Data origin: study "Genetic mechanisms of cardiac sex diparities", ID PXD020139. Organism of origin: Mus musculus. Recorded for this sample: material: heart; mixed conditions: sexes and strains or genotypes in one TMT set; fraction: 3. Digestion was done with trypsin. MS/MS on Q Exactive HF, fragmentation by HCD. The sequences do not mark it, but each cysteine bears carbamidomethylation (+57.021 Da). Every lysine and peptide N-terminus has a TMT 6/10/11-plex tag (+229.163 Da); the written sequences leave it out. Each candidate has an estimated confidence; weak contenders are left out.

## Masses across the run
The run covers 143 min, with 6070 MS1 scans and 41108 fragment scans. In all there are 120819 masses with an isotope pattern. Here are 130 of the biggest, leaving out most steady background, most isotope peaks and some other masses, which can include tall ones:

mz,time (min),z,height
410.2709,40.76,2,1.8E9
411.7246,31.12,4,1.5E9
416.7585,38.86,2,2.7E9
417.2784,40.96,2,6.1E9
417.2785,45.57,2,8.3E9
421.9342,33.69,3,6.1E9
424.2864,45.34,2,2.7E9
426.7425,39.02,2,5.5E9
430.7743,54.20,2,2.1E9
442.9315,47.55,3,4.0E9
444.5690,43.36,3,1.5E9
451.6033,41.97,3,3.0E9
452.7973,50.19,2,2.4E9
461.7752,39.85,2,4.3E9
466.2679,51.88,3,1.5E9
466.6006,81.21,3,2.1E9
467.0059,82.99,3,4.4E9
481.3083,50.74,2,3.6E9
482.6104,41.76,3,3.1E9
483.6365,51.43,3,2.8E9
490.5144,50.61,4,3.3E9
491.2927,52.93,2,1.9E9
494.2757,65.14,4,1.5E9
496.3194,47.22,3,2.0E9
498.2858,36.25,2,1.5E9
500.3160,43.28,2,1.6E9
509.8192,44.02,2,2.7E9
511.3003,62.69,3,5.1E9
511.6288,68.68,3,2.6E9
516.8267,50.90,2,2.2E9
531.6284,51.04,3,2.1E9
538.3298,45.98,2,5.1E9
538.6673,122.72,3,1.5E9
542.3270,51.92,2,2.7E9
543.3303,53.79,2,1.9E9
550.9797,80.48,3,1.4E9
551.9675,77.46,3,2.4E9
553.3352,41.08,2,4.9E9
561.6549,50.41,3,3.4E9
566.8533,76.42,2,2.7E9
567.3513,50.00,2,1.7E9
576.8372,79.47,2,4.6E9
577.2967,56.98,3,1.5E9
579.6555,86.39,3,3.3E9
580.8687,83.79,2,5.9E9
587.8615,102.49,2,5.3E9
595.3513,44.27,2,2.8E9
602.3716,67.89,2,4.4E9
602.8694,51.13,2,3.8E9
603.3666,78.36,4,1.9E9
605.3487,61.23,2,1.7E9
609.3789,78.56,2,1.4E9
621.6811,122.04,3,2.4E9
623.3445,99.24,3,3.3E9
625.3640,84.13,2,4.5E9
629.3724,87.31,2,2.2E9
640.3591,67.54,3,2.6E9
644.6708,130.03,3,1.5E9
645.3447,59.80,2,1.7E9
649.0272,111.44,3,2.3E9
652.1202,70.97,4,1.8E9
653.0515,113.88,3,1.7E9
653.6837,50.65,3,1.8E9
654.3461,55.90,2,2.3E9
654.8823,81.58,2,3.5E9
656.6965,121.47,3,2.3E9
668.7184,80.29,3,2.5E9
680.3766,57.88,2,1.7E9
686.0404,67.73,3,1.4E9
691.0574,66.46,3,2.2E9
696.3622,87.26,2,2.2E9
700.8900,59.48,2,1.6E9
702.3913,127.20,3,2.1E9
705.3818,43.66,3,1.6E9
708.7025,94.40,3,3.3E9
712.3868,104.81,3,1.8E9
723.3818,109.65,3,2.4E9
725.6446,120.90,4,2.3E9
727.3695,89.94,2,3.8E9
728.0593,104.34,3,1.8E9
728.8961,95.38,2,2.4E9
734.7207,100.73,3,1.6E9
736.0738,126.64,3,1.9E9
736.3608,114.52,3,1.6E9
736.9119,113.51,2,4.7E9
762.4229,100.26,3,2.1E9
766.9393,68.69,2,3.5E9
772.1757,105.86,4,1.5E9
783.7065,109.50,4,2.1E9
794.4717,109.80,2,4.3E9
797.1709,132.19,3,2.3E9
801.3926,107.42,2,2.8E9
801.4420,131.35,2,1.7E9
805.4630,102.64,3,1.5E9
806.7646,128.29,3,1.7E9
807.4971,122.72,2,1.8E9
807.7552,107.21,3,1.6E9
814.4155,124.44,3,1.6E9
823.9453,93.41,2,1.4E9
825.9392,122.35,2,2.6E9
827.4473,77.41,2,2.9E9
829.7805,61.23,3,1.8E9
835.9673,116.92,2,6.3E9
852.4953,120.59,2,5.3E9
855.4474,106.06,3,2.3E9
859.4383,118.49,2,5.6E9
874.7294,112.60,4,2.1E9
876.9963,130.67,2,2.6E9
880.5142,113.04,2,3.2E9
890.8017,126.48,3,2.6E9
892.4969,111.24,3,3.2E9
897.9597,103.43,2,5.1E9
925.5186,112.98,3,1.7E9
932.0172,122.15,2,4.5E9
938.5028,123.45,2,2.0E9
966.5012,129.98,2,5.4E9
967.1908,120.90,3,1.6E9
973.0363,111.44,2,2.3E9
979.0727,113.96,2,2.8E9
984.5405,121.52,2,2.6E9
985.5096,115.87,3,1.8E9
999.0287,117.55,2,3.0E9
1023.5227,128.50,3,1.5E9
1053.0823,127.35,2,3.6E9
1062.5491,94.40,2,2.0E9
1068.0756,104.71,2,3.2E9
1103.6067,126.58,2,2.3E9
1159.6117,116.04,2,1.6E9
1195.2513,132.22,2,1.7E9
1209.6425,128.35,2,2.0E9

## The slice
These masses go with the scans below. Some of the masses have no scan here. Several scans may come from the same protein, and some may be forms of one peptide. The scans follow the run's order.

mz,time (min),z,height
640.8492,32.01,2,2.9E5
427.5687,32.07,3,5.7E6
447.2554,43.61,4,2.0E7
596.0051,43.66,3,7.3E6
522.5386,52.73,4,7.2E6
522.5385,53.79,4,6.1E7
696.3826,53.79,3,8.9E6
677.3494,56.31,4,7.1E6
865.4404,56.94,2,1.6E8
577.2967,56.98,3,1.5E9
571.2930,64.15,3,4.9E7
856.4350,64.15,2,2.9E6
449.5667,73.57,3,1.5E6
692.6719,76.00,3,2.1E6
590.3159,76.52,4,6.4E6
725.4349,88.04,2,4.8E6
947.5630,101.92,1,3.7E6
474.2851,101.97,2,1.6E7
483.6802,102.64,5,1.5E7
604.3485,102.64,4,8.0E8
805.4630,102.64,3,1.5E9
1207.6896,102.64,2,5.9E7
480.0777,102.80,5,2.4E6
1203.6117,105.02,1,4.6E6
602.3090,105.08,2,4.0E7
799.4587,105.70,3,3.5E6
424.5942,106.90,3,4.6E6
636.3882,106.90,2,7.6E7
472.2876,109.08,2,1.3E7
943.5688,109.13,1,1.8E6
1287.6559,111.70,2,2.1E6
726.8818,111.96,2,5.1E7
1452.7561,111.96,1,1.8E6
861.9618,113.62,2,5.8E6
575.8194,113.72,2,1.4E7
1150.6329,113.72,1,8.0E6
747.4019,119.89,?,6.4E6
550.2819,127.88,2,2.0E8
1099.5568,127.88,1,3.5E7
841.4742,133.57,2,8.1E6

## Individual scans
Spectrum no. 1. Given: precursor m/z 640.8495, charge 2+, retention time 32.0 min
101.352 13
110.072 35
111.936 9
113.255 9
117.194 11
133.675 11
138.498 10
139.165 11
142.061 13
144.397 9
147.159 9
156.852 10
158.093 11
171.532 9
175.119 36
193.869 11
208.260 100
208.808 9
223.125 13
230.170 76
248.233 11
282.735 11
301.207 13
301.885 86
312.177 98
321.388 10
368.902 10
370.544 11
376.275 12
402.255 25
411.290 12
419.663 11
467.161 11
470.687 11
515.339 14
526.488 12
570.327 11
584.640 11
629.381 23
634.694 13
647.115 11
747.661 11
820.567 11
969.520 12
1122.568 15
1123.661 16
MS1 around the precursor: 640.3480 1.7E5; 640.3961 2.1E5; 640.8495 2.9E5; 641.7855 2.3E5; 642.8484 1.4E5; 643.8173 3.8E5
Assigned peaks: 175.12 y1 +R, 312.18 y2 +H, 301.21 b1 +A, 402.26 b2 +T, 515.34 b3 +I, 629.38 b4 +N, 969.52 b7 +PQD, 158.09 y1-NH3, 110.07 imm(H), 230.17 whole tag
Top candidate: ATINPQDHR
Reliability: 99%

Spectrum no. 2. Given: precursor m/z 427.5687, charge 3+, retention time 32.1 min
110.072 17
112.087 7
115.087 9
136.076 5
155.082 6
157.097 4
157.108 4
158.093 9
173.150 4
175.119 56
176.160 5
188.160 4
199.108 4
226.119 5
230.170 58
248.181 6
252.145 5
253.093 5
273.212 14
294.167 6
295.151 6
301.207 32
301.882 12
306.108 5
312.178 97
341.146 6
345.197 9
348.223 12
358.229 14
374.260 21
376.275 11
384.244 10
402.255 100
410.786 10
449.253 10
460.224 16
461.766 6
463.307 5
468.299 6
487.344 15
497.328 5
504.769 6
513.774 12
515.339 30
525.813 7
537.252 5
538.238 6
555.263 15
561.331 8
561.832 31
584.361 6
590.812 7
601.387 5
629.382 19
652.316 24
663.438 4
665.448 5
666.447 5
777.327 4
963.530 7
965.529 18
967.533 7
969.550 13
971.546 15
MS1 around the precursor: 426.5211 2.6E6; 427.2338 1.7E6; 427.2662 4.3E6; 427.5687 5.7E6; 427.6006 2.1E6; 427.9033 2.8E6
Same neutral mass as scan 1, in a different charge state and at about the same time. The peaks in common include that scan's b1, b2, b3, b4, y1 and y2.
Assigned peaks: 175.12 y1 +R, 312.18 y2 +H, 555.26 y4 +QD, 652.32 y5 +P, 301.21 b1 +A, 402.26 b2 +T, 515.34 b3 +I, 629.38 b4 +N, 157.11 y1-H2O, 158.09 y1-NH3, 294.17 y2-H2O, 295.15 y2-NH3, 537.25 y4-H2O, 538.24 y4-NH3, 384.24 b2-H2O, 497.33 b3-H2O, 273.21 a1, 374.26 a2, 487.34 a3, 601.39 a4, 226.12 int(PQ), 253.09 int(DH), 341.15 int(PQD), 110.07 imm(H), 112.09 imm(R-NH3), 230.17 whole tag
Top candidate: ATINPQDHR
Reliability: 99%

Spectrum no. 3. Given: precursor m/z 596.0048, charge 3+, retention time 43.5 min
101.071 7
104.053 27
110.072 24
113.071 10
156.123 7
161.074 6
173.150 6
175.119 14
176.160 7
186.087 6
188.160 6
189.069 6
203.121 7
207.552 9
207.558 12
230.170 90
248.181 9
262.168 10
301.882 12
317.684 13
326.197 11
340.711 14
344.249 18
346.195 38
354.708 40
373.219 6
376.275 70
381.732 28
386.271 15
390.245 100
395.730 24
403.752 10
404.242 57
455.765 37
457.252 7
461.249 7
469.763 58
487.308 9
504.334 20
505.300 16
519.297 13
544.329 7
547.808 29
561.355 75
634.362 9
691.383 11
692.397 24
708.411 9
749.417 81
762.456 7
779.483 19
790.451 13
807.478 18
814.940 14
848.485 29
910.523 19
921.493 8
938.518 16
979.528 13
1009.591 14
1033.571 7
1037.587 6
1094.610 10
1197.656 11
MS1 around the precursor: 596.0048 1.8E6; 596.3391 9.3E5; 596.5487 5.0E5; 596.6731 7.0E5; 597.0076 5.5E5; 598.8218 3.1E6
Assigned peaks: 376.28 y1 +K, 504.33 y2 +Q, 561.36 y3 +G, 692.40 y4 +M, 749.42 y5 +G, 848.49 y6 +V, 979.53 y7 +M, 386.27 b1 +R, 262.17 b2^2 +H, 326.20 b3^2 +Q, 708.41 b4 +G, 354.71 b4^2, 807.48 b5 +V, 404.24 b5^2, 938.52 b6 +M, 469.76 b6^2, 1037.59 b7 +V, 519.30 b7^2, 1094.61 b8 +G, 547.81 b8^2, 487.31 y2-NH3, 544.33 y3-NH3, 634.36 b3-NH3, 317.68 b3-NH3^2, 691.38 b4-NH3, 346.20 b4-NH3^2, 790.45 b5-NH3, 395.73 b5-NH3^2, 921.49 b6-NH3, 461.25 b6-NH3^2, 779.48 a5, 910.52 a6, 1009.59 a7, 161.07 int(GM-CO), 186.09 int(QG), 189.07 int(GM), 101.07 imm(Q), 104.05 imm(M), 110.07 imm(H), 230.17 whole tag
Top candidate: RHQGVMVGMGQK
Reliability: 99%

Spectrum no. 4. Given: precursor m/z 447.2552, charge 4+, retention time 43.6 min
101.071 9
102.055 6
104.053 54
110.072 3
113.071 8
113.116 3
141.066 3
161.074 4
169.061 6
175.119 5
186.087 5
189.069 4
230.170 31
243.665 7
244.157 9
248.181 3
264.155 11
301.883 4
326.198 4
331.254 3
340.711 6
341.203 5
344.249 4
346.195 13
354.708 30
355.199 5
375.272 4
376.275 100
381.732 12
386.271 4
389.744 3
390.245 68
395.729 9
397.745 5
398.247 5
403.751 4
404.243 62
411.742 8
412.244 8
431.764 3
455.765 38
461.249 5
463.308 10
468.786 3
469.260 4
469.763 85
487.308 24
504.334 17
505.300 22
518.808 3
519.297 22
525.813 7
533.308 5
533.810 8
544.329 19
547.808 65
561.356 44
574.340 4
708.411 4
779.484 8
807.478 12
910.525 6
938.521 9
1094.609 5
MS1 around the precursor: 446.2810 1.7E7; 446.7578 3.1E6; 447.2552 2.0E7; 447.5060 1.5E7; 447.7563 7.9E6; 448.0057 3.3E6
The same neutral mass as scan 3, at another charge and at about the same time. Recurring here: that scan's b6, b6^2, b7^2, b8, b8^2, y1, y2 and y3.
Assigned peaks: 376.28 y1 +K, 504.33 y2 +Q, 561.36 y3 +G, 386.27 b1 +R, 326.20 b3^2 +HQ, 708.41 b4 +G, 354.71 b4^2, 807.48 b5 +V, 404.24 b5^2, 938.52 b6 +M, 469.76 b6^2, 519.30 b7^2 +V, 1094.61 b8 +G, 547.81 b8^2, 487.31 y2-NH3, 244.16 y2-NH3^2, 544.33 y3-NH3, 346.20 b4-NH3^2, 395.73 b5-NH3^2, 461.25 b6-NH3^2, 779.48 a5, 910.53 a6, 161.07 int(GM-CO), 186.09 int(QG), 189.07 int(GM), 101.07 imm(Q), 104.05 imm(M), 110.07 imm(H), 230.17 whole tag
Top candidate: RHQGVMVGMGQK
Reliability: 99%

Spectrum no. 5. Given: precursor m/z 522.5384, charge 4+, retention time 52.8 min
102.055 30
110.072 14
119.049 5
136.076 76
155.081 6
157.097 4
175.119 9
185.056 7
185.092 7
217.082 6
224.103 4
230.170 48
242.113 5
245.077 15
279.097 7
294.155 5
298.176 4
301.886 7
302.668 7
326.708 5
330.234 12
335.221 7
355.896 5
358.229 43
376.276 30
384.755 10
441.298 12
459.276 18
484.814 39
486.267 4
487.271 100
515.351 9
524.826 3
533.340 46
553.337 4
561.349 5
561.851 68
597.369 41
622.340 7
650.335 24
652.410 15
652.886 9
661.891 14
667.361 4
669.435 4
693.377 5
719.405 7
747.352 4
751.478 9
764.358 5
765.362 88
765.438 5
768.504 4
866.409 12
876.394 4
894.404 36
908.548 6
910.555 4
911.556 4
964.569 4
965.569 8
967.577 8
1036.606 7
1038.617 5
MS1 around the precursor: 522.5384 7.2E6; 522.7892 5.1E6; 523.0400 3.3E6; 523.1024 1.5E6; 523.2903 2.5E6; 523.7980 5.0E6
Assigned peaks: 376.28 y1 +K, 669.44 y3 +HR, 335.22 y3^2, 768.50 y4 +V, 384.76 y4^2, 441.30 y5^2 +I, 484.81 y6^2 +S, 533.34 y7^2 +P, 355.90 y7^3, 561.85 y8^2 +G, 597.37 y9^2 +A, 661.89 y10^2 +E, 719.41 y11^2 +D, 358.23 b1 +Q, 487.27 b2 +E, 650.34 b3 +Y, 765.36 b4 +D, 894.40 b5 +E, 515.35 y2-NH3, 652.41 y3-NH3, 326.71 y3-NH3^2, 751.48 y4-NH3, 524.83 y7-NH3^2, 553.34 y8-NH3^2, 652.89 y10-H2O^2, 747.35 b4-H2O, 876.39 b5-H2O, 330.23 a1, 459.28 a2, 622.34 a3, 866.41 a5, 155.08 int(GP), 157.10 int(PS-CO), 185.09 int(PS), 217.08 int(DE-CO), 224.10 int(GPS-H2O), 242.11 int(GPS), 245.08 int(DE), 279.10 int(YD), 298.18 int(PSI), 102.06 imm(E), 110.07 imm(H), 136.08 imm(Y), 230.17 whole tag
Top candidate: QEYDEAGPSIVHRK
Reliability: 99%

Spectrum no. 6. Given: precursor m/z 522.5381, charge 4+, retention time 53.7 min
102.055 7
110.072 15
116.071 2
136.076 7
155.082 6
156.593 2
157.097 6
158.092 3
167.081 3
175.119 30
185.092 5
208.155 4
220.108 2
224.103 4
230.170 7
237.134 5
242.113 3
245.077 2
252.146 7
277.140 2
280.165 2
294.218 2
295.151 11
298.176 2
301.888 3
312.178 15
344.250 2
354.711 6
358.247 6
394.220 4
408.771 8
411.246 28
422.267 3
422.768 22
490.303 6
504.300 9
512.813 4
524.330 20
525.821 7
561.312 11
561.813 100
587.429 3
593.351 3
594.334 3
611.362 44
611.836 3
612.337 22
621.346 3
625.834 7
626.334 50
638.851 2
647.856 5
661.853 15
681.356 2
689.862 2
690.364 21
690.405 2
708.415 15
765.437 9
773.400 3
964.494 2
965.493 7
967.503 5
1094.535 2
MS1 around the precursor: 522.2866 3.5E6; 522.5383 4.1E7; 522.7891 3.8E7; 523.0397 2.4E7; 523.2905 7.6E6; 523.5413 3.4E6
Assigned peaks: 175.12 y1 +R, 312.18 y2 +H, 156.59 y2^2, 411.25 y3 +V, 524.33 y4 +I, 611.36 y5 +S, 708.42 y6 +P, 354.71 y6^2, 765.44 y7 +G, 587.43 b1 +K, 294.22 b1^2, 358.25 b2^2 +Q, 422.77 b3^2 +E, 504.30 b4^2 +Y, 561.81 b5^2 +D, 626.33 b6^2 +E, 661.85 b7^2 +A, 690.36 b8^2 +G, 158.09 y1-NH3, 295.15 y2-NH3, 394.22 y3-NH3, 593.35 y5-H2O, 594.33 y5-NH3, 690.41 y6-H2O, 681.36 b8-H2O^2, 773.40 b10-H2O^2, 155.08 int(GP), 157.10 int(PS-CO), 167.08 int(PS-H2O), 185.09 int(PS), 224.10 int(GPS-H2O), 237.13 int(VH), 242.11 int(GPS), 245.08 int(DE), 280.17 int(PSI-H2O), 298.18 int(PSI), 102.06 imm(E), 110.07 imm(H), 136.08 imm(Y), 230.17 whole tag
Top candidate: KQEYDEAGPSIVHR
Reliability: 99%

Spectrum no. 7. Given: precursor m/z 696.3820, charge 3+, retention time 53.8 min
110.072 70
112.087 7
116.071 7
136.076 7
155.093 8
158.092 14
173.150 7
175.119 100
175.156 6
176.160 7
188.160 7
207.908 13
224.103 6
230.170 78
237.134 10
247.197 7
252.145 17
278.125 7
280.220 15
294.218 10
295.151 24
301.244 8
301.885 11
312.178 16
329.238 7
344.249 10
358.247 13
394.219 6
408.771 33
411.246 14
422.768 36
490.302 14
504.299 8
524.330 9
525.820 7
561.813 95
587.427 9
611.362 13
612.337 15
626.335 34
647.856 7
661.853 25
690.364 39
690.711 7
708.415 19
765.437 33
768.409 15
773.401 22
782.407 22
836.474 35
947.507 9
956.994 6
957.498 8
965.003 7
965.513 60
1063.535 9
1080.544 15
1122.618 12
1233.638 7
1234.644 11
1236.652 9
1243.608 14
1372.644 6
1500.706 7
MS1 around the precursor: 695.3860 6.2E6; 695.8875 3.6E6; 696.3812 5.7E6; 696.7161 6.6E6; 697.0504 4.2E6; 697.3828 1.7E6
The same neutral mass as scan 6, in a different charge state and at about the same time. Recurring here: that scan's b8^2, y1, y2, y3, y4, y5, y6 and y7.
Assigned peaks: 175.12 y1 +R, 312.18 y2 +H, 411.25 y3 +V, 524.33 y4 +I, 611.36 y5 +S, 708.42 y6 +P, 765.44 y7 +G, 836.47 y8 +A, 965.51 y9 +E, 1080.54 y10 +D, 1243.61 y11 +Y, 1372.64 y12 +E, 1500.71 y13 +Q, 587.43 b1 +K, 294.22 b1^2, 358.25 b2^2 +Q, 422.77 b3^2 +E, 504.30 b4^2 +Y, 1122.62 b5 +D, 561.81 b5^2, 626.34 b6^2 +E, 661.85 b7^2 +A, 690.36 b8^2 +G, 782.41 b10^2 +PS, 158.09 y1-NH3, 295.15 y2-NH3, 394.22 y3-NH3, 947.51 y9-H2O, 1234.64 b6-NH3, 773.40 b10-H2O^2, 690.71 precursor-NH3^3, 237.13 int(VH), 110.07 imm(H), 112.09 imm(R-NH3), 136.08 imm(Y), 230.17 whole tag
Top candidate: KQEYDEAGPSIVHR
Reliability: 99%

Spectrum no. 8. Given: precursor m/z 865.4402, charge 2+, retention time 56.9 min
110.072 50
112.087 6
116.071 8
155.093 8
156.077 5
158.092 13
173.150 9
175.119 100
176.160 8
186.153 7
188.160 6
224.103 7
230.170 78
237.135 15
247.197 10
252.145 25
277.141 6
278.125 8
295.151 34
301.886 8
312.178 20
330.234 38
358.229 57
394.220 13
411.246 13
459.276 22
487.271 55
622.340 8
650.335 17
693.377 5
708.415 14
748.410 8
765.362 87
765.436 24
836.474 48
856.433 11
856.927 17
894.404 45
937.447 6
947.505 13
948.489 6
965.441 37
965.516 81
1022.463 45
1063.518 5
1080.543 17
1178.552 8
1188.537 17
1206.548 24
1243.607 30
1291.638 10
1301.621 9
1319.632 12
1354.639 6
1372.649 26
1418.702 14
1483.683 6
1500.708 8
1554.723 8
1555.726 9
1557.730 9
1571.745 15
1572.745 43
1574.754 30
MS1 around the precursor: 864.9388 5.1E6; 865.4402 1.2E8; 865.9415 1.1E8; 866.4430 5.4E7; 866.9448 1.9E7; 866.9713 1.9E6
Relative to scan 6, the neutral mass is about 357.26 Da lighter. Recurring here: that scan's y1, y2, y3, y6 and y7.
Assigned peaks: 175.12 y1 +R, 312.18 y2 +H, 411.25 y3 +V, 708.42 y6 +PSI, 765.44 y7 +G, 836.47 y8 +A, 965.52 y9 +E, 1080.54 y10 +D, 1243.61 y11 +Y, 1372.65 y12 +E, 358.23 b1 +Q, 487.27 b2 +E, 650.34 b3 +Y, 765.36 b4 +D, 894.40 b5 +E, 965.44 b6 +A, 1022.46 b7 +G, 1206.55 b9 +PS, 1319.63 b10 +I, 1418.70 b11 +V, 158.09 y1-NH3, 295.15 y2-NH3, 394.22 y3-NH3, 748.41 y7-NH3, 947.51 y9-H2O, 948.49 y9-NH3, 1063.52 y10-NH3, 1354.64 y12-H2O, 1188.54 b9-H2O, 1301.62 b10-H2O, 330.23 a1, 459.28 a2, 622.34 a3, 937.45 a6, 1178.55 a9, 1291.64 a10, 856.43 precursor-H2O^2, 856.93 precursor-NH3^2, 237.14 int(VH), 110.07 imm(H), 112.09 imm(R-NH3), 230.17 whole tag
Top candidate: QEYDEAGPSIVHR
Reliability: 99%

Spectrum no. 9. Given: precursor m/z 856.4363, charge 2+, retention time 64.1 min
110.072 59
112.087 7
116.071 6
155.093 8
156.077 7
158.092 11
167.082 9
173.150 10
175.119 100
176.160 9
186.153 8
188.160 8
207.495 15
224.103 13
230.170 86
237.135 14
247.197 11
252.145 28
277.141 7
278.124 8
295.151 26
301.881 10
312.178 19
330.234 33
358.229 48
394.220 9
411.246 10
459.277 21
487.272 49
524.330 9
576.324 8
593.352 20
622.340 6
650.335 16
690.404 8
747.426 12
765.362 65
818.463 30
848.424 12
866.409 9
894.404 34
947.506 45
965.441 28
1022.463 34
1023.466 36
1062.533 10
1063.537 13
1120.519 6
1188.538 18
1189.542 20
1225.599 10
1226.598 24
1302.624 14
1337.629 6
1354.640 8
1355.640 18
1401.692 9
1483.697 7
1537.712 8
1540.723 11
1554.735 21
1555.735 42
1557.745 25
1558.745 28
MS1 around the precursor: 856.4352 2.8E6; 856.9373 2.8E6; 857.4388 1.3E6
Relative to scan 8, the neutral mass is about 18.01 Da lighter. Recurring here: scan 8's b3, b4, b5, b6, b7, y1, y2 and y3. Shifted by that mass: scan 8's b9 to 1188.54, y6 to 690.40, y7 to 747.43, y8 to 818.46, y9 to 947.51.
Assigned peaks: 175.12 y1 +R, 312.18 y2 +H, 411.25 y3 +V, 524.33 y4 +I, 593.35 y5 +S(-18.01), 690.40 y6 +P, 747.43 y7 +G, 818.46 y8 +A, 947.51 y9 +E, 1062.53 y10 +D, 1225.60 y11 +Y, 1354.64 y12 +E, 358.23 b1 +Q, 487.27 b2 +E, 650.34 b3 +Y, 765.36 b4 +D, 894.40 b5 +E, 965.44 b6 +A, 1022.46 b7 +G, 1188.54 b9 +PS(-18.01), 158.09 y1-NH3, 295.15 y2-NH3, 394.22 y3-NH3, 576.32 y5-NH3, 330.23 a1, 459.28 a2, 622.34 a3, 866.41 a5, 167.08 int(PS(-18.01)), 224.10 int(GPS(-18.01)), 237.14 int(VH), 110.07 imm(H), 112.09 imm(R-NH3), 230.17 whole tag, 1023.47 b7 iso1, 1063.54 y10 iso1, 1189.54 b9 iso1
Top candidate: QEYDEAGPS(-18.01)IVHR
Reliability: 90%

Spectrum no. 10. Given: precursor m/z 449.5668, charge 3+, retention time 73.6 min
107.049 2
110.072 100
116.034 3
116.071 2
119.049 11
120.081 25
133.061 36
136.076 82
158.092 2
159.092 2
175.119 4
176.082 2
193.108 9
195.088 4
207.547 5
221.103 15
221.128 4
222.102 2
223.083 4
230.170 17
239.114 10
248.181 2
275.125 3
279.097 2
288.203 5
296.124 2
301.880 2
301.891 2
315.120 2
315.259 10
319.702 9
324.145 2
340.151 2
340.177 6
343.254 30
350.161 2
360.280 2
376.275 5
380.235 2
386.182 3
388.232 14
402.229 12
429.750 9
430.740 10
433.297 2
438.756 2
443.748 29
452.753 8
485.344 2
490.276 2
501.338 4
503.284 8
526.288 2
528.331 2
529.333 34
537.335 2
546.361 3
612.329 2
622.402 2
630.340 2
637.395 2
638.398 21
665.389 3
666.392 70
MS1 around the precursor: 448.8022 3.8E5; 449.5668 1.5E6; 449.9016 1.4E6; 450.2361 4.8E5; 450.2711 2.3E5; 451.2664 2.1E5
Assigned peaks: 133.06 y1 +N, 296.12 y2 +Y, 343.25 b1 +I, 529.33 b2 +W, 666.39 b3 +H, 402.23 b4^2 +H, 452.75 b5^2 +T, 526.29 b6^2 +F, 116.03 y1-NH3, 279.10 y2-NH3, 443.75 b5-H2O^2, 315.26 a1, 501.34 a2, 638.40 a3, 221.10 int(HT-H2O), 239.11 int(HT), 275.13 int(HH), 324.15 int(WH), 386.18 int(HTF), 110.07 imm(H), 120.08 imm(F), 136.08 imm(Y), 159.09 imm(W), 230.17 whole tag
Top candidate: IWHHTFYN
Reliability: 99%

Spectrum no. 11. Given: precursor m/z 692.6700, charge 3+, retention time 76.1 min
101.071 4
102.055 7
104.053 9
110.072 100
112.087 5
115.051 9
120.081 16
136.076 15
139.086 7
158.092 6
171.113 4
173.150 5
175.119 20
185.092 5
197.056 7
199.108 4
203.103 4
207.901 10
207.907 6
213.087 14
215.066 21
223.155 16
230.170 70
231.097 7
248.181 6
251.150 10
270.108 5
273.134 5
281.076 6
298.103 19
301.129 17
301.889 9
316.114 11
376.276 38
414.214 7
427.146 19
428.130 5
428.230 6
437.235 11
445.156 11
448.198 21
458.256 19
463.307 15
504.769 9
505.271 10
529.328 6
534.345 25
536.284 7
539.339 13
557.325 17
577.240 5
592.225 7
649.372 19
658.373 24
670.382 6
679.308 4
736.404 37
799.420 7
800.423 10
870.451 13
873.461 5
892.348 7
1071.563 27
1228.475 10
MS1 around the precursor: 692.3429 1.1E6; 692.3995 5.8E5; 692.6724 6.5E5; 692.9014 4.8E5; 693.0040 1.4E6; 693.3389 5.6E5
Assigned peaks: 376.28 y1 +K, 539.34 y2 +Y, 670.38 y3 +M, 799.42 y4 +E, 458.26 b2 +NN, 557.33 b3 +V, 658.37 b4 +T, 870.45 b6 +PD, 529.33 a3, 102.06 imm(E), 104.05 imm(M), 136.08 imm(Y), 230.17 whole tag
Top candidate: NNVTPDMM(+15.99)EEMYK
Reliability: 50%
Other possibilities: NNVTPDM(+15.99)MEEMYK (45%)

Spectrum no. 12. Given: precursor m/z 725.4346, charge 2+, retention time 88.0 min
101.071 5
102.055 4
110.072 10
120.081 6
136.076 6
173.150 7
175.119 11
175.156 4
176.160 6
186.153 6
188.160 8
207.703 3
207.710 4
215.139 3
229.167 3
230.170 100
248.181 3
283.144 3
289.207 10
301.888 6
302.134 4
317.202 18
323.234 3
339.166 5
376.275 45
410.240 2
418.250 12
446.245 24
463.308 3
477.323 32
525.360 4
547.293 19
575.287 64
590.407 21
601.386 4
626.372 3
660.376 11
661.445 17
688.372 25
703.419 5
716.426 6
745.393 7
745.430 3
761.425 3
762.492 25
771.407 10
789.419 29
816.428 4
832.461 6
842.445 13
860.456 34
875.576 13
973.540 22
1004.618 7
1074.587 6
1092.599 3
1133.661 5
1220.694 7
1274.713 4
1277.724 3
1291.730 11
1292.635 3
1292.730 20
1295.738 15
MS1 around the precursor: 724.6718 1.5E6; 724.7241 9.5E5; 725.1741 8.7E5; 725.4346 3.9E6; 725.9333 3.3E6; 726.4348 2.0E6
Assigned peaks: 376.28 y1 +K, 477.32 y2 +T, 590.41 y3 +L, 661.45 y4 +A, 762.49 y5 +T, 875.58 y6 +I, 1004.62 y7 +E, 1133.66 y8 +E, 317.20 b1 +S, 446.25 b2 +E, 575.29 b3 +E, 688.37 b4 +I, 789.42 b5 +T, 860.46 b6 +A, 973.54 b7 +L, 1074.59 b8 +T, 771.41 b5-H2O, 842.45 b6-H2O, 289.21 a1, 418.25 a2, 547.29 a3, 660.38 a4, 761.43 a5, 832.46 a6, 716.43 precursor-H2O^2, 215.14 int(IT), 102.06 imm(E), 230.17 whole tag
Top candidate: SEEITALTK
Reliability: 99%

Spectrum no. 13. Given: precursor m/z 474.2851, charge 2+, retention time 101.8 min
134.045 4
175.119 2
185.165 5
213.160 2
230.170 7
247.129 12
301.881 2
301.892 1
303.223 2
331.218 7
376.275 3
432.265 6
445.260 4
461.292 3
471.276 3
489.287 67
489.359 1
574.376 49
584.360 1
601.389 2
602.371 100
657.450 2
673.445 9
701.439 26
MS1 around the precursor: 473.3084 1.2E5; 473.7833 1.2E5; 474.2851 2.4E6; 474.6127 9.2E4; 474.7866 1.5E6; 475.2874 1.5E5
Assigned peaks: 134.05 y1 +D, 247.13 y2 +L, 331.22 b1 +T, 432.27 b2 +T, 489.29 b3 +G, 602.37 b4 +I, 701.44 b5 +V, 471.28 b3-H2O, 584.36 b4-H2O, 303.22 a1, 461.29 a3, 574.38 a4, 673.45 a5, 185.17 int(IV-CO), 213.16 int(IV), 230.17 whole tag
Top candidate: TTGIVLD
Reliability: 99%

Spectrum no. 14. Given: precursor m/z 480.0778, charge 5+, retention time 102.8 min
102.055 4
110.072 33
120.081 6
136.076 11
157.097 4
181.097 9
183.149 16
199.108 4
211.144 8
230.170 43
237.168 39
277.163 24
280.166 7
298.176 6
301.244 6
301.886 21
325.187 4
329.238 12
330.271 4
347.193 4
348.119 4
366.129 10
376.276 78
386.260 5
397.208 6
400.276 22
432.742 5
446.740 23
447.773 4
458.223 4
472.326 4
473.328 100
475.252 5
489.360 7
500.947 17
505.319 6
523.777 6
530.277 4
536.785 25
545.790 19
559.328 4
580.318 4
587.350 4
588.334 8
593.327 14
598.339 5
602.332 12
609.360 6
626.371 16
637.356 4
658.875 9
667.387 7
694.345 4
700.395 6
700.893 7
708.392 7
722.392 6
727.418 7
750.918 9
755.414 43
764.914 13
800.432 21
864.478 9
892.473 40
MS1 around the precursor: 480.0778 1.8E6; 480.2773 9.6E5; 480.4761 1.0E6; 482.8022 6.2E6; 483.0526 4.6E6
Assigned peaks: 376.28 y1 +K, 473.33 y2 +P, 237.17 y2^2, 329.24 b1 +V, 400.28 b2 +A, 626.37 b4 +PE, 755.41 b5 +E, 892.47 b6 +H, 446.74 b6^2, 545.79 b8^2 +PT, 602.33 b9^2 +L, 658.88 b10^2 +L, 700.40 b11^2 +T(-18.01), 764.91 b12^2 +E, 800.43 b13^2 +A, 536.79 b8-H2O^2, 593.33 b9-H2O^2, 301.24 a1, 727.42 a5, 864.48 a6, 181.10 int(PT-H2O), 183.15 int(PL-CO), 199.11 int(PT), 211.14 int(PL), 325.19 int(PLN), 397.21 int(LT(-18.01)EA), 637.36 int(PTLLT(-18.01)E), 102.06 imm(E), 110.07 imm(H), 230.17 whole tag, 700.89 b11^2 iso1
Top candidate: VAPEEHPTLLT(-18.01)EAPLNPK
Reliability: 75%
Other possibilities: VAPEEHPT(-18.01)LLTEAPLNPK (10%); something else (15%)

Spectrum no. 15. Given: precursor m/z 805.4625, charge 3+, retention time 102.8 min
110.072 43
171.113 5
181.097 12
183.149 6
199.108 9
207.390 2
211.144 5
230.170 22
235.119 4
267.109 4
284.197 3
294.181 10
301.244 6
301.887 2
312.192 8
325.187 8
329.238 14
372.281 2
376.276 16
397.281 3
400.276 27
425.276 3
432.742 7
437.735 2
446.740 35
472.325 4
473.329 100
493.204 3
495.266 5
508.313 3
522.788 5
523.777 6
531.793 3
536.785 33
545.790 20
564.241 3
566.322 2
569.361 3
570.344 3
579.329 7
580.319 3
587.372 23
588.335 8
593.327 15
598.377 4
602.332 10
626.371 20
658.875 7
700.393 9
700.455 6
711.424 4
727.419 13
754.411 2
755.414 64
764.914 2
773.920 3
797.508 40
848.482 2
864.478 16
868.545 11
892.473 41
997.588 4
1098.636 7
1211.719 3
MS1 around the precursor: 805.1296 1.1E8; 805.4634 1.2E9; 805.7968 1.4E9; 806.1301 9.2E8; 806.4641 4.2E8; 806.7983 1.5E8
Assigned peaks: 376.28 y1 +K, 473.33 y2 +P, 587.37 y3 +N, 700.46 y4 +L, 797.51 y5 +P, 868.55 y6 +A, 997.59 y7 +E, 1098.64 y8 +T, 1211.72 y9 +L, 329.24 b1 +V, 400.28 b2 +A, 626.37 b4 +PE, 755.41 b5 +E, 892.47 b6 +H, 446.74 b6^2, 495.27 b7^2 +P, 545.79 b8^2 +T, 602.33 b9^2 +L, 658.88 b10^2 +L, 773.92 b12^2 +TE, 569.36 y3-H2O, 570.34 y3-NH3, 437.74 b6-H2O^2, 536.79 b8-H2O^2, 593.33 b9-H2O^2, 700.39 b11-H2O^2, 764.91 b12-H2O^2, 301.24 a1, 372.28 a2, 598.38 a4, 727.42 a5, 864.48 a6, 171.11 int(PT-CO), 181.10 int(PT-H2O), 183.15 int(PL-CO), 199.11 int(PT), 211.14 int(PL), 235.12 int(HP), 267.11 int(EH), 294.18 int(PTL-H2O), 312.19 int(PTL), 325.19 int(PLN), 425.28 int(PTLL), 493.20 int(PEEH), 110.07 imm(H), 230.17 whole tag
Top candidate: VAPEEHPTLLTEAPLNPK
Reliability: 99%

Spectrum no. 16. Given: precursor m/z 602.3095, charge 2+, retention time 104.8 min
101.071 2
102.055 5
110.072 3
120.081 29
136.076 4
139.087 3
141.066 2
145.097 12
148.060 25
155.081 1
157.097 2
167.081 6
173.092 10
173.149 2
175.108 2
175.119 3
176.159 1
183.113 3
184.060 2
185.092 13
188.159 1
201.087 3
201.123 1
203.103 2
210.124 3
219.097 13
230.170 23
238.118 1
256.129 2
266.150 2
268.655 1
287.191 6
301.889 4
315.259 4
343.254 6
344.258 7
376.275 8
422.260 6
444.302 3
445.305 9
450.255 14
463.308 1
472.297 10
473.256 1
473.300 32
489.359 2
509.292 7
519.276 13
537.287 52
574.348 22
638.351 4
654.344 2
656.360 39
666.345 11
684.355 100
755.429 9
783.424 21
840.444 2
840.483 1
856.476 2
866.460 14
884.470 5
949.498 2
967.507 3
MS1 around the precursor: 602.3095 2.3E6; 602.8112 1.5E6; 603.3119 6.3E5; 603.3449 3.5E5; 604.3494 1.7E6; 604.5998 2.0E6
Assigned peaks: 148.06 y1 +E, 219.10 y2 +A, 287.19 b1 +G, 450.26 b2 +Y, 537.29 b3 +S, 684.36 b4 +F, 783.42 b5 +V, 884.47 b6 +T, 201.09 y2-H2O, 519.28 b3-H2O, 666.35 b4-H2O, 866.46 b6-H2O, 967.51 b7-H2O, 422.26 a2, 509.29 a3, 656.36 a4, 755.43 a5, 856.48 a6, 145.10 int(TA-CO), 155.08 int(TA-H2O), 173.09 int(TA), 175.11 int(TT-CO), 183.11 int(VT-H2O), 185.09 int(TT-H2O), 201.12 int(VT), 203.10 int(TT), 102.06 imm(E), 120.08 imm(F), 136.08 imm(Y), 230.17 whole tag
Top candidate: GYSFVTTAE
Reliability: 99%

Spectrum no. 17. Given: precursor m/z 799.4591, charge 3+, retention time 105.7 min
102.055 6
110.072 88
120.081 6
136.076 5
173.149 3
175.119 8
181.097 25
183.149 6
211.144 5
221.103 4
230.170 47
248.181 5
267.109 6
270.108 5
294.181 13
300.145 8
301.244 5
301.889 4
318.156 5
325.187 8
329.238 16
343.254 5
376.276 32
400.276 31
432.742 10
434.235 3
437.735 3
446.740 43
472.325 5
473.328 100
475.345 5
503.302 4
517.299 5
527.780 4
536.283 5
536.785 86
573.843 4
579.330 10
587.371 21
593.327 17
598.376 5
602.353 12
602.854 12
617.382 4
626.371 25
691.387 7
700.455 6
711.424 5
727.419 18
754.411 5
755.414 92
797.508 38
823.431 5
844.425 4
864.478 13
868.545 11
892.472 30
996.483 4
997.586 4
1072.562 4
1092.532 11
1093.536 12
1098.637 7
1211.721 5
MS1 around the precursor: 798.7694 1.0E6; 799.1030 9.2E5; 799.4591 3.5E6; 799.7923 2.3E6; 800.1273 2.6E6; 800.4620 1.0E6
Against scan 15, the neutral mass is about 18.01 Da lighter. The peaks in common include scan 15's y2, y3, y4, y5, y6, y7, y8 and y9. Shifted by that mass, divided by the ion's charge: scan 15's b8^2 to 536.79, b9^2 to 593.33.
Assigned peaks: 376.28 y1 +K, 473.33 y2 +P, 587.37 y3 +N, 700.46 y4 +L, 797.51 y5 +P, 868.55 y6 +A, 997.59 y7 +E, 1098.64 y8 +T, 1211.72 y9 +L, 329.24 b1 +V, 400.28 b2 +A, 626.37 b4 +PE, 755.41 b5 +E, 892.47 b6 +H, 446.74 b6^2, 1072.56 b8 +PT(-18.01), 536.79 b8^2, 593.33 b9^2 +L, 437.74 b6-H2O^2, 527.78 b8-H2O^2, 691.39 b11-H2O^2, 301.24 a1, 598.38 a4, 727.42 a5, 864.48 a6, 181.10 int(PT(-18.01)), 183.15 int(PL-CO), 211.14 int(PL), 267.11 int(EH), 294.18 int(PT(-18.01)L), 300.15 int(HPT(-18.01)-H2O), 318.16 int(HPT(-18.01)), 325.19 int(PLN), 102.06 imm(E), 110.07 imm(H), 230.17 whole tag
Top candidate: VAPEEHPT(-18.01)LLTEAPLNPK
Reliability: 90%

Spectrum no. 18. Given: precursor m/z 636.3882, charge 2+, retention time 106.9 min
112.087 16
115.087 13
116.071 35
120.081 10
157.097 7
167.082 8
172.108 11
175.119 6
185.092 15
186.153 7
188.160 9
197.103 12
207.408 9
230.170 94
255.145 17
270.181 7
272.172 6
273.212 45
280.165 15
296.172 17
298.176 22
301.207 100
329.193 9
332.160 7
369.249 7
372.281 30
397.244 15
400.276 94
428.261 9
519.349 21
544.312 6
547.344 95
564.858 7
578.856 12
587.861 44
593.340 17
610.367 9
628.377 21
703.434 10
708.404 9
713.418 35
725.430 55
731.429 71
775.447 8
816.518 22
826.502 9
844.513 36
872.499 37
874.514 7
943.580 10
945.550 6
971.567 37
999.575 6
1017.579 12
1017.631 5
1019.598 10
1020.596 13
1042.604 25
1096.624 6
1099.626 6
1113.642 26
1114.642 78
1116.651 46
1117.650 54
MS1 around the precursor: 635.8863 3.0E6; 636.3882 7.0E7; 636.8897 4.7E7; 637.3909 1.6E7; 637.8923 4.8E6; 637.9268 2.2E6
Assigned peaks: 116.07 y1 +P, 272.17 y2 +R, 329.19 y3 +G, 428.26 y4 +V, 628.38 y6 +SI, 725.43 y7 +P, 872.50 y8 +F, 971.57 y9 +V, 301.21 b1 +A, 400.28 b2 +V, 547.34 b3 +F, 731.43 b5 +PS, 844.51 b6 +I, 943.58 b7 +V, 578.86 b9^2 +GR, 255.15 y2-NH3, 610.37 y6-H2O, 708.40 y7-NH3, 713.42 b5-H2O, 826.50 b6-H2O, 273.21 a1, 372.28 a2, 519.35 a3, 703.43 a5, 816.52 a6, 157.10 int(VG), 167.08 int(PS-H2O), 185.09 int(PS), 270.18 int(IVG), 280.17 int(PSI-H2O), 298.18 int(PSI), 332.16 int(FPS), 397.24 int(PSIV), 112.09 imm(R-NH3), 120.08 imm(F), 230.17 whole tag
Top candidate: AVFPSIVGRP
Reliability: 99%

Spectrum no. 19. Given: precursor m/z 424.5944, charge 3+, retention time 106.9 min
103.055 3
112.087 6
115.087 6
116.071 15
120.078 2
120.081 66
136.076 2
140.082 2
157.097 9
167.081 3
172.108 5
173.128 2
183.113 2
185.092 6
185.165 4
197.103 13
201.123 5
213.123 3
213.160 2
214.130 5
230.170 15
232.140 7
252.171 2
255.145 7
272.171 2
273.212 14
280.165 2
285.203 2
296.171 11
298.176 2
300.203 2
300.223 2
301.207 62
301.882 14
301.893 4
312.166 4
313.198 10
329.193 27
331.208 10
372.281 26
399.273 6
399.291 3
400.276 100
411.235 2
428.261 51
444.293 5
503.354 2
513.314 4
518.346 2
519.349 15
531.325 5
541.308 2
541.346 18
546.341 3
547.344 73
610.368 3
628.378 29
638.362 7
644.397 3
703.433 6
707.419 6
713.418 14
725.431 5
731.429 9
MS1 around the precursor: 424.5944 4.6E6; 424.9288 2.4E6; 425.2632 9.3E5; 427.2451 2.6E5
The same neutral mass as scan 18, in a different charge state and at about the same time. The peaks in common include scan 18's b3, b5, y1, y2, y3, y4, y6 and y7.
Assigned peaks: 116.07 y1 +P, 272.17 y2 +R, 329.19 y3 +G, 428.26 y4 +V, 541.35 y5 +I, 628.38 y6 +S, 725.43 y7 +P, 301.21 b1 +A, 400.28 b2 +V, 547.34 b3 +F, 644.40 b4 +P, 731.43 b5 +S, 255.15 y2-NH3, 312.17 y3-NH3, 411.24 y4-NH3, 610.37 y6-H2O, 707.42 y7-H2O, 713.42 b5-H2O, 273.21 a1, 372.28 a2, 519.35 a3, 703.43 a5, 157.10 int(VG), 167.08 int(PS-H2O), 173.13 int(SI-CO), 183.11 int(SI-H2O), 185.09 int(PS), 185.17 int(IV-CO), 201.12 int(SI), 213.16 int(IV), 214.13 int(GR), 280.17 int(PSI-H2O), 298.18 int(PSI), 313.20 int(VGR), 112.09 imm(R-NH3), 120.08 imm(F), 230.17 whole tag
Top candidate: AVFPSIVGRP
Reliability: 99%

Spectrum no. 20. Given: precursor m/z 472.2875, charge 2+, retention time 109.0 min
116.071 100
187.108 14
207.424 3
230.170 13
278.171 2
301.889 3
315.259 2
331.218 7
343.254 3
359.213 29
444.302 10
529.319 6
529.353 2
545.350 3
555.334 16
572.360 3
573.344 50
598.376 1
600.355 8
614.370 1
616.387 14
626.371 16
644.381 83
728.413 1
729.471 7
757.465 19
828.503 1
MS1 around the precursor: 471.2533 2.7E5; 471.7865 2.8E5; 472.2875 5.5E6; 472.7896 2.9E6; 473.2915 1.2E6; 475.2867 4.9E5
Assigned peaks: 116.07 y1 +P, 187.11 y2 +A, 359.21 b1 +E, 573.34 b3 +IT, 644.38 b4 +A, 757.47 b5 +L, 828.50 b6 +A, 555.33 b3-H2O, 626.37 b4-H2O, 331.22 a1, 444.30 a2, 545.35 a3, 616.39 a4, 729.47 a5, 230.17 whole tag
Top candidate: EITALAP
Reliability: 95%

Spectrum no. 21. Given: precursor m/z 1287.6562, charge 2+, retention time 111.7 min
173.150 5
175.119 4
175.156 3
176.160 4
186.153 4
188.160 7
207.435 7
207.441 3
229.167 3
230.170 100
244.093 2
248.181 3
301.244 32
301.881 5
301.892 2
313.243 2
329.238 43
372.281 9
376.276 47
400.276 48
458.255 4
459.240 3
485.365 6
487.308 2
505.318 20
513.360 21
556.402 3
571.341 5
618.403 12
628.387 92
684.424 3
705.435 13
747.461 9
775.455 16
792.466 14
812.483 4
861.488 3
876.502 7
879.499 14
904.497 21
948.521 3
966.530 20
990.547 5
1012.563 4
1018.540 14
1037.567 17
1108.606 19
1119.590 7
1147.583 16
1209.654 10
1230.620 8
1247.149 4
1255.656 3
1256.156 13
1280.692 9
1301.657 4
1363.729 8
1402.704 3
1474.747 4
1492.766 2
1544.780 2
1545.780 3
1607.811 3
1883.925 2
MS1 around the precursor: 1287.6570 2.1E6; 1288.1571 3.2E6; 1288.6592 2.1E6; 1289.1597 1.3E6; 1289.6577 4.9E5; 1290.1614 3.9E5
Assigned peaks: 376.28 y1 +K, 505.32 y2 +E, 618.40 y3 +L, 705.44 y4 +S, 792.47 y5 +S, 879.50 y6 +S, 966.53 y7 +S, 1037.57 y8 +A, 1108.61 y9 +A, 1209.65 y10 +T, 1280.69 y11 +A, 329.24 b1 +V, 400.28 b2 +A, 513.36 b3 +L, 628.39 b4 +D, 775.46 b5 +F, 904.50 b6 +E, 1018.54 b7 +N, 1147.58 b8 +E, 487.31 y2-H2O, 861.49 y6-H2O, 948.52 y7-H2O, 1363.73 y12-CH4SO, 1492.77 y13-CH4SO, 1230.62 b9-CH4SO, 1301.66 b10-CH4SO, 1402.70 b11-CH4SO, 1544.78 b13-CH4SO, 301.24 a1, 372.28 a2, 485.37 a3, 747.46 a5, 876.50 a6, 990.55 a7, 1119.59 a8, 1255.66 precursor-CH4SO^2, 244.09 int(EN), 230.17 whole tag, 1545.78 b13-CH4SO iso1
Top candidate: VALDFENEM(+15.99)ATAASSSSLEK
Reliability: 99%

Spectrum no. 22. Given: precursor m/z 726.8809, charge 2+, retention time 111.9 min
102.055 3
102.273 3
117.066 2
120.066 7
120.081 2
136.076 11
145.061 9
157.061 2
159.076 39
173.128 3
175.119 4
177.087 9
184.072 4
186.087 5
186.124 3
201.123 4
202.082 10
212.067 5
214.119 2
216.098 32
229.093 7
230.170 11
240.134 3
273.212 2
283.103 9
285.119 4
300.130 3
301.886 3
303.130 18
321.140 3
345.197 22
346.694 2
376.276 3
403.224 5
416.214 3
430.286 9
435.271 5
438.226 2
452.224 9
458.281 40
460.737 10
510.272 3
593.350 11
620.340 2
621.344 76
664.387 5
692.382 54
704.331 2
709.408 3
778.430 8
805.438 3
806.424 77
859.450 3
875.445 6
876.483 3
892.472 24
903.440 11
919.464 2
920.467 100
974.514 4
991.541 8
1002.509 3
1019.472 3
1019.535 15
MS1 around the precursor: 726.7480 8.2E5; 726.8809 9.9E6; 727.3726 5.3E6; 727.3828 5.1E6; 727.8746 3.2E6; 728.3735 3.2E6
Assigned peaks: 120.07 y1 +T, 177.09 y2 +G, 321.14 y4 +SG, 345.20 b1 +D, 458.28 b2 +L, 621.34 b3 +Y, 692.38 b4 +A, 806.42 b5 +N, 920.47 b6 +N, 1019.54 b7 +V, 102.06 y1-H2O, 159.08 y2-H2O, 216.10 y3-H2O, 303.13 y4-H2O, 416.21 y5-H2O, 903.44 b6-NH3, 1002.51 b7-NH3, 430.29 a2, 593.35 a3, 664.39 a4, 778.43 a5, 892.47 a6, 991.54 a7, 117.07 int(SG-CO), 145.06 int(SG), 173.13 int(LS-CO), 184.07 int(SGG-H2O), 186.09 int(AN), 186.12 int(NV-CO), 201.12 int(LS), 202.08 int(SGG), 214.12 int(NV), 229.09 int(NN), 300.13 int(ANN), 136.08 imm(Y), 230.17 whole tag
Top candidate: DLYANNVLSGGT
Reliability: 99%

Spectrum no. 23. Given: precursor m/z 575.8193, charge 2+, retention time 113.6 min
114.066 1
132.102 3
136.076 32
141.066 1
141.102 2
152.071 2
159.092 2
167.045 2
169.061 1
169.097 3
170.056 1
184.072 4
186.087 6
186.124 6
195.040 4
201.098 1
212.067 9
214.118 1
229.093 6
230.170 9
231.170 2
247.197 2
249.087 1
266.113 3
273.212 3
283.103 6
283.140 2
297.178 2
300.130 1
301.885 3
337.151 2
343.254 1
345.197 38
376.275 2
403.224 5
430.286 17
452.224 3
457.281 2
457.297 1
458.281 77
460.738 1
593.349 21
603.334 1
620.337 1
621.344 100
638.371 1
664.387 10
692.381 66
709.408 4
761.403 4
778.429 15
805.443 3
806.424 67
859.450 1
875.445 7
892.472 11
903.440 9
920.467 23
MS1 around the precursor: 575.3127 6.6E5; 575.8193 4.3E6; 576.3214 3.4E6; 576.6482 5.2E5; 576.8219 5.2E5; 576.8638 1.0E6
Compared with scan 22, this peptide measures about 302.12 Da lighter. Shared peaks include that scan's b1, b2, b3, b4, b5 and b6.
Assigned peaks: 132.10 y1 +L, 231.17 y2 +V, 345.20 b1 +D, 458.28 b2 +L, 621.34 b3 +Y, 692.38 b4 +A, 806.42 b5 +N, 920.47 b6 +N, 603.33 b3-H2O, 903.44 b6-NH3, 430.29 a2, 593.35 a3, 664.39 a4, 778.43 a5, 892.47 a6, 186.09 int(AN), 186.12 int(NV-CO), 201.10 int(NN-CO), 214.12 int(NV), 229.09 int(NN), 300.13 int(ANN), 136.08 imm(Y), 230.17 whole tag
Top candidate: DLYANNVL
Reliability: 99%

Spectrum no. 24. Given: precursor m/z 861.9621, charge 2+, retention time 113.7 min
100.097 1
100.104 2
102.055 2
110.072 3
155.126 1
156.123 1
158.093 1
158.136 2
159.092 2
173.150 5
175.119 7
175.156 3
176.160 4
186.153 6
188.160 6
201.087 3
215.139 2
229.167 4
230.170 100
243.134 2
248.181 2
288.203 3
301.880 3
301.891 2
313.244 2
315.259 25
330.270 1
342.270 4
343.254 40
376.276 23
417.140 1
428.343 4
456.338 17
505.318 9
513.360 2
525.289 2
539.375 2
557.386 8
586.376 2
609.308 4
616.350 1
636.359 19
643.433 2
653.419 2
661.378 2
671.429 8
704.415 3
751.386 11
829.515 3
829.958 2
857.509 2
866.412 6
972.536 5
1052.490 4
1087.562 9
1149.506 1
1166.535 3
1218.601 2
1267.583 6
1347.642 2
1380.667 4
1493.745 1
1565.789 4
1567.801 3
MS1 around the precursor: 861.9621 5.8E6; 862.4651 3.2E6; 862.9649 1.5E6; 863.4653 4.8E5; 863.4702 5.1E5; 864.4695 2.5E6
Assigned peaks: 376.28 y1 +K, 505.32 y2 +E, 636.36 y3 +M, 751.39 y4 +D, 866.41 y5 +D, 1052.49 y6 +W, 1166.54 y7 +N, 1267.58 y8 +T, 1380.67 y9 +I, 343.25 b1 +I, 456.34 b2 +I, 557.39 b3 +T, 671.43 b4 +N, 857.51 b5 +W, 972.54 b6 +D, 1087.56 b7 +D, 1218.60 b8 +M, 1347.64 b9 +E, 1149.51 y7-NH3, 539.38 b3-H2O, 653.42 b4-H2O, 315.26 a1, 428.34 a2, 643.43 a4, 829.52 a5, 215.14 int(IT), 417.14 int(WDD), 102.06 imm(E), 159.09 imm(W), 230.17 whole tag
Top candidate: IITNWDDMEK
Reliability: 99%

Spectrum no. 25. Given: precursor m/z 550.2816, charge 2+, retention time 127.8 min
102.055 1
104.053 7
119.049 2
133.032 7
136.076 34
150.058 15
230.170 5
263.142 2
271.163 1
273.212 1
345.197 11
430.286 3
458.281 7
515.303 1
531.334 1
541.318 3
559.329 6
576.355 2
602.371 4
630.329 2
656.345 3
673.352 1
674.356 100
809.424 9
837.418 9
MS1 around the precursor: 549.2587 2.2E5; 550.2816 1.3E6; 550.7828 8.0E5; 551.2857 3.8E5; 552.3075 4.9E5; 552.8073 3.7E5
Assigned peaks: 150.06 y1 +M, 263.14 y2 +L, 345.20 b1 +D, 458.28 b2 +L, 559.33 b3 +T, 674.36 b4 +D, 837.42 b5 +Y, 541.32 b3-H2O, 656.35 b4-H2O, 430.29 a2, 531.33 a3, 809.42 a5, 104.05 imm(M), 136.08 imm(Y), 230.17 whole tag
Top candidate: DLTDYLM
Reliability: 99%

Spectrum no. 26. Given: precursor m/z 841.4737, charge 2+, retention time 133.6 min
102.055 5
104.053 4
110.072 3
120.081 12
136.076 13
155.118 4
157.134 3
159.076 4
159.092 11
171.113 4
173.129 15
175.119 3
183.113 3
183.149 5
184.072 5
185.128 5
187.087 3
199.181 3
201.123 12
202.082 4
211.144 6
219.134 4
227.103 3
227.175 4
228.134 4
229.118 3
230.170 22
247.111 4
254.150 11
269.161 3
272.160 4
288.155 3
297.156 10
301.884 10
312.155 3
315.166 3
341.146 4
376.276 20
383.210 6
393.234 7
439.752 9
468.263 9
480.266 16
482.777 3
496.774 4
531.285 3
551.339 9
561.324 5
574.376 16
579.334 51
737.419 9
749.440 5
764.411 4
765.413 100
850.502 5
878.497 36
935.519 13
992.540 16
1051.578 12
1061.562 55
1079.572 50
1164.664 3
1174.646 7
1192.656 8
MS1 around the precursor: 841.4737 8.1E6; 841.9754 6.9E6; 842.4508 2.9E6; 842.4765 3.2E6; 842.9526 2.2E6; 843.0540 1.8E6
Assigned peaks: 219.13 y2 +LS, 393.23 b1 +Y, 480.27 b2 +S, 579.33 b3 +V, 765.41 b4 +W, 878.50 b5 +I, 935.52 b6 +G, 992.54 b7 +G, 1079.57 b8 +S, 1192.66 b9 +I, 201.12 y2-H2O, 288.16 y3-H2O, 561.32 b3-H2O, 1061.56 b8-H2O, 1174.65 b9-H2O, 551.34 a3, 737.42 a4, 850.50 a5, 1051.58 a8, 1164.66 a9, 157.13 int(LA-CO), 159.08 int(AS), 171.11 int(IG), 184.07 int(GGS-H2O), 185.13 int(LA), 199.18 int(IL-CO), 202.08 int(GGS), 227.18 int(IL), 228.13 int(IGG), 254.15 int(LAS-H2O), 272.16 int(LAS), 315.17 int(IGGS), 136.08 imm(Y), 159.09 imm(W), 230.17 whole tag
Top candidate: YSVWIGGSILASLS
Reliability: 99%

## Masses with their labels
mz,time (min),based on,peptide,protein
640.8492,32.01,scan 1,ATINPQDHR,Ampd3
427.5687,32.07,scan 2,ATINPQDHR,Ampd3
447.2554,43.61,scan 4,RHQGVMVGMGQK,Actc1 (or a close relative)
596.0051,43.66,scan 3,RHQGVMVGMGQK,Actc1 (or a close relative)
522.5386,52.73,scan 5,QEYDEAGPSIVHRK,Actc1 (or a close relative)
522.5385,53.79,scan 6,KQEYDEAGPSIVHR,Actc1 (or a close relative)
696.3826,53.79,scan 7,KQEYDEAGPSIVHR,Actc1 (or a close relative)
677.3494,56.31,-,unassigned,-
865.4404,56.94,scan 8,QEYDEAGPSIVHR,Actc1 (or a close relative)
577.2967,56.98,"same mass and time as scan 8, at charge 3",QEYDEAGPSIVHR,Actc1 (or a close relative)
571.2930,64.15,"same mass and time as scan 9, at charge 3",QEYDEAGPS(-18.01)IVHR,Actc1 (or a close relative)
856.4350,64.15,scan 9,QEYDEAGPS(-18.01)IVHR,Actc1 (or a close relative)
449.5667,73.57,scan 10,IWHHTFYN,Actc1 (or a close relative)
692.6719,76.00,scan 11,NNVTPDMM(+15.99)EEMYK (site uncertain),Rpl5
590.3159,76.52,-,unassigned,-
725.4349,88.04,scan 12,SEEITALTK,Ampd3
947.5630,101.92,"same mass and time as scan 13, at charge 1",TTGIVLD,Actc1 (or a close relative)
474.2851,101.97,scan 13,TTGIVLD,Actc1 (or a close relative)
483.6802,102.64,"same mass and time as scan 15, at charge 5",VAPEEHPTLLTEAPLNPK,Actc1 (or a close relative)
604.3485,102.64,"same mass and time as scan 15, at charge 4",VAPEEHPTLLTEAPLNPK,Actc1 (or a close relative)
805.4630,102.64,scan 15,VAPEEHPTLLTEAPLNPK,Actc1 (or a close relative)
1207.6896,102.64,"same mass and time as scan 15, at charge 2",VAPEEHPTLLTEAPLNPK,Actc1 (or a close relative)
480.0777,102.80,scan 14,VAPEEHPTLLT(-18.01)EAPLNPK (site uncertain),Actc1 (or a close relative)
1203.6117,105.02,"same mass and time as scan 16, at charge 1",GYSFVTTAE,Actc1 (or a close relative)
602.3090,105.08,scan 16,GYSFVTTAE,Actc1 (or a close relative)
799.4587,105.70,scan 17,VAPEEHPT(-18.01)LLTEAPLNPK,Actc1 (or a close relative)
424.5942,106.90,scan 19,AVFPSIVGRP,Actc1 (or a close relative)
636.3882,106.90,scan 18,AVFPSIVGRP,Actc1 (or a close relative)
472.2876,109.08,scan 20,EITALAP,Actc1 (or a close relative)
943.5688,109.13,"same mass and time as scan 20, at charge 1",EITALAP,Actc1 (or a close relative)
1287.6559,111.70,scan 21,VALDFENEM(+15.99)ATAASSSSLEK,Actc1 (or a close relative)
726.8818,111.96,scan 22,DLYANNVLSGGT,Actc1 (or a close relative)
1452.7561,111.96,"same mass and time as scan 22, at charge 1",DLYANNVLSGGT,Actc1 (or a close relative)
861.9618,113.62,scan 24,IITNWDDMEK,Actc1 (or a close relative)
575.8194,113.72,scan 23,DLYANNVL,Actc1 (or a close relative)
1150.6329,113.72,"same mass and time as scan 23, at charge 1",DLYANNVL,Actc1 (or a close relative)
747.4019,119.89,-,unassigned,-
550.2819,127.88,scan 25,DLTDYLM,Actc1 (or a close relative)
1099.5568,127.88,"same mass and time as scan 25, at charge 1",DLTDYLM,Actc1 (or a close relative)
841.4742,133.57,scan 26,YSVWIGGSILASLS,Actc1 (or a close relative)

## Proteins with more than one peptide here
- Scans 1, 2 and 12: 2 peptides of AMP deaminase 3 (Ampd3, O08739). These scans cover residues 502-510 and 758-766 of its 766 residues.
- Scans 3, 4, 5, 6, 7, 8, 9, 10, 13, 14, 15, 16, 17, 18, 19, 20, 21, 22, 23, 24, 25 and 26: 16 peptides of Actin, alpha cardiac muscle 1 (Actc1, P68033). These scans cover residues 31-52, 77-94, 98-115, 150-156, 186-192, 199-207, 221-240, 294-305, 318-324, 339-352 and 361-375 of its 377 residues. Each could also come from a close relative.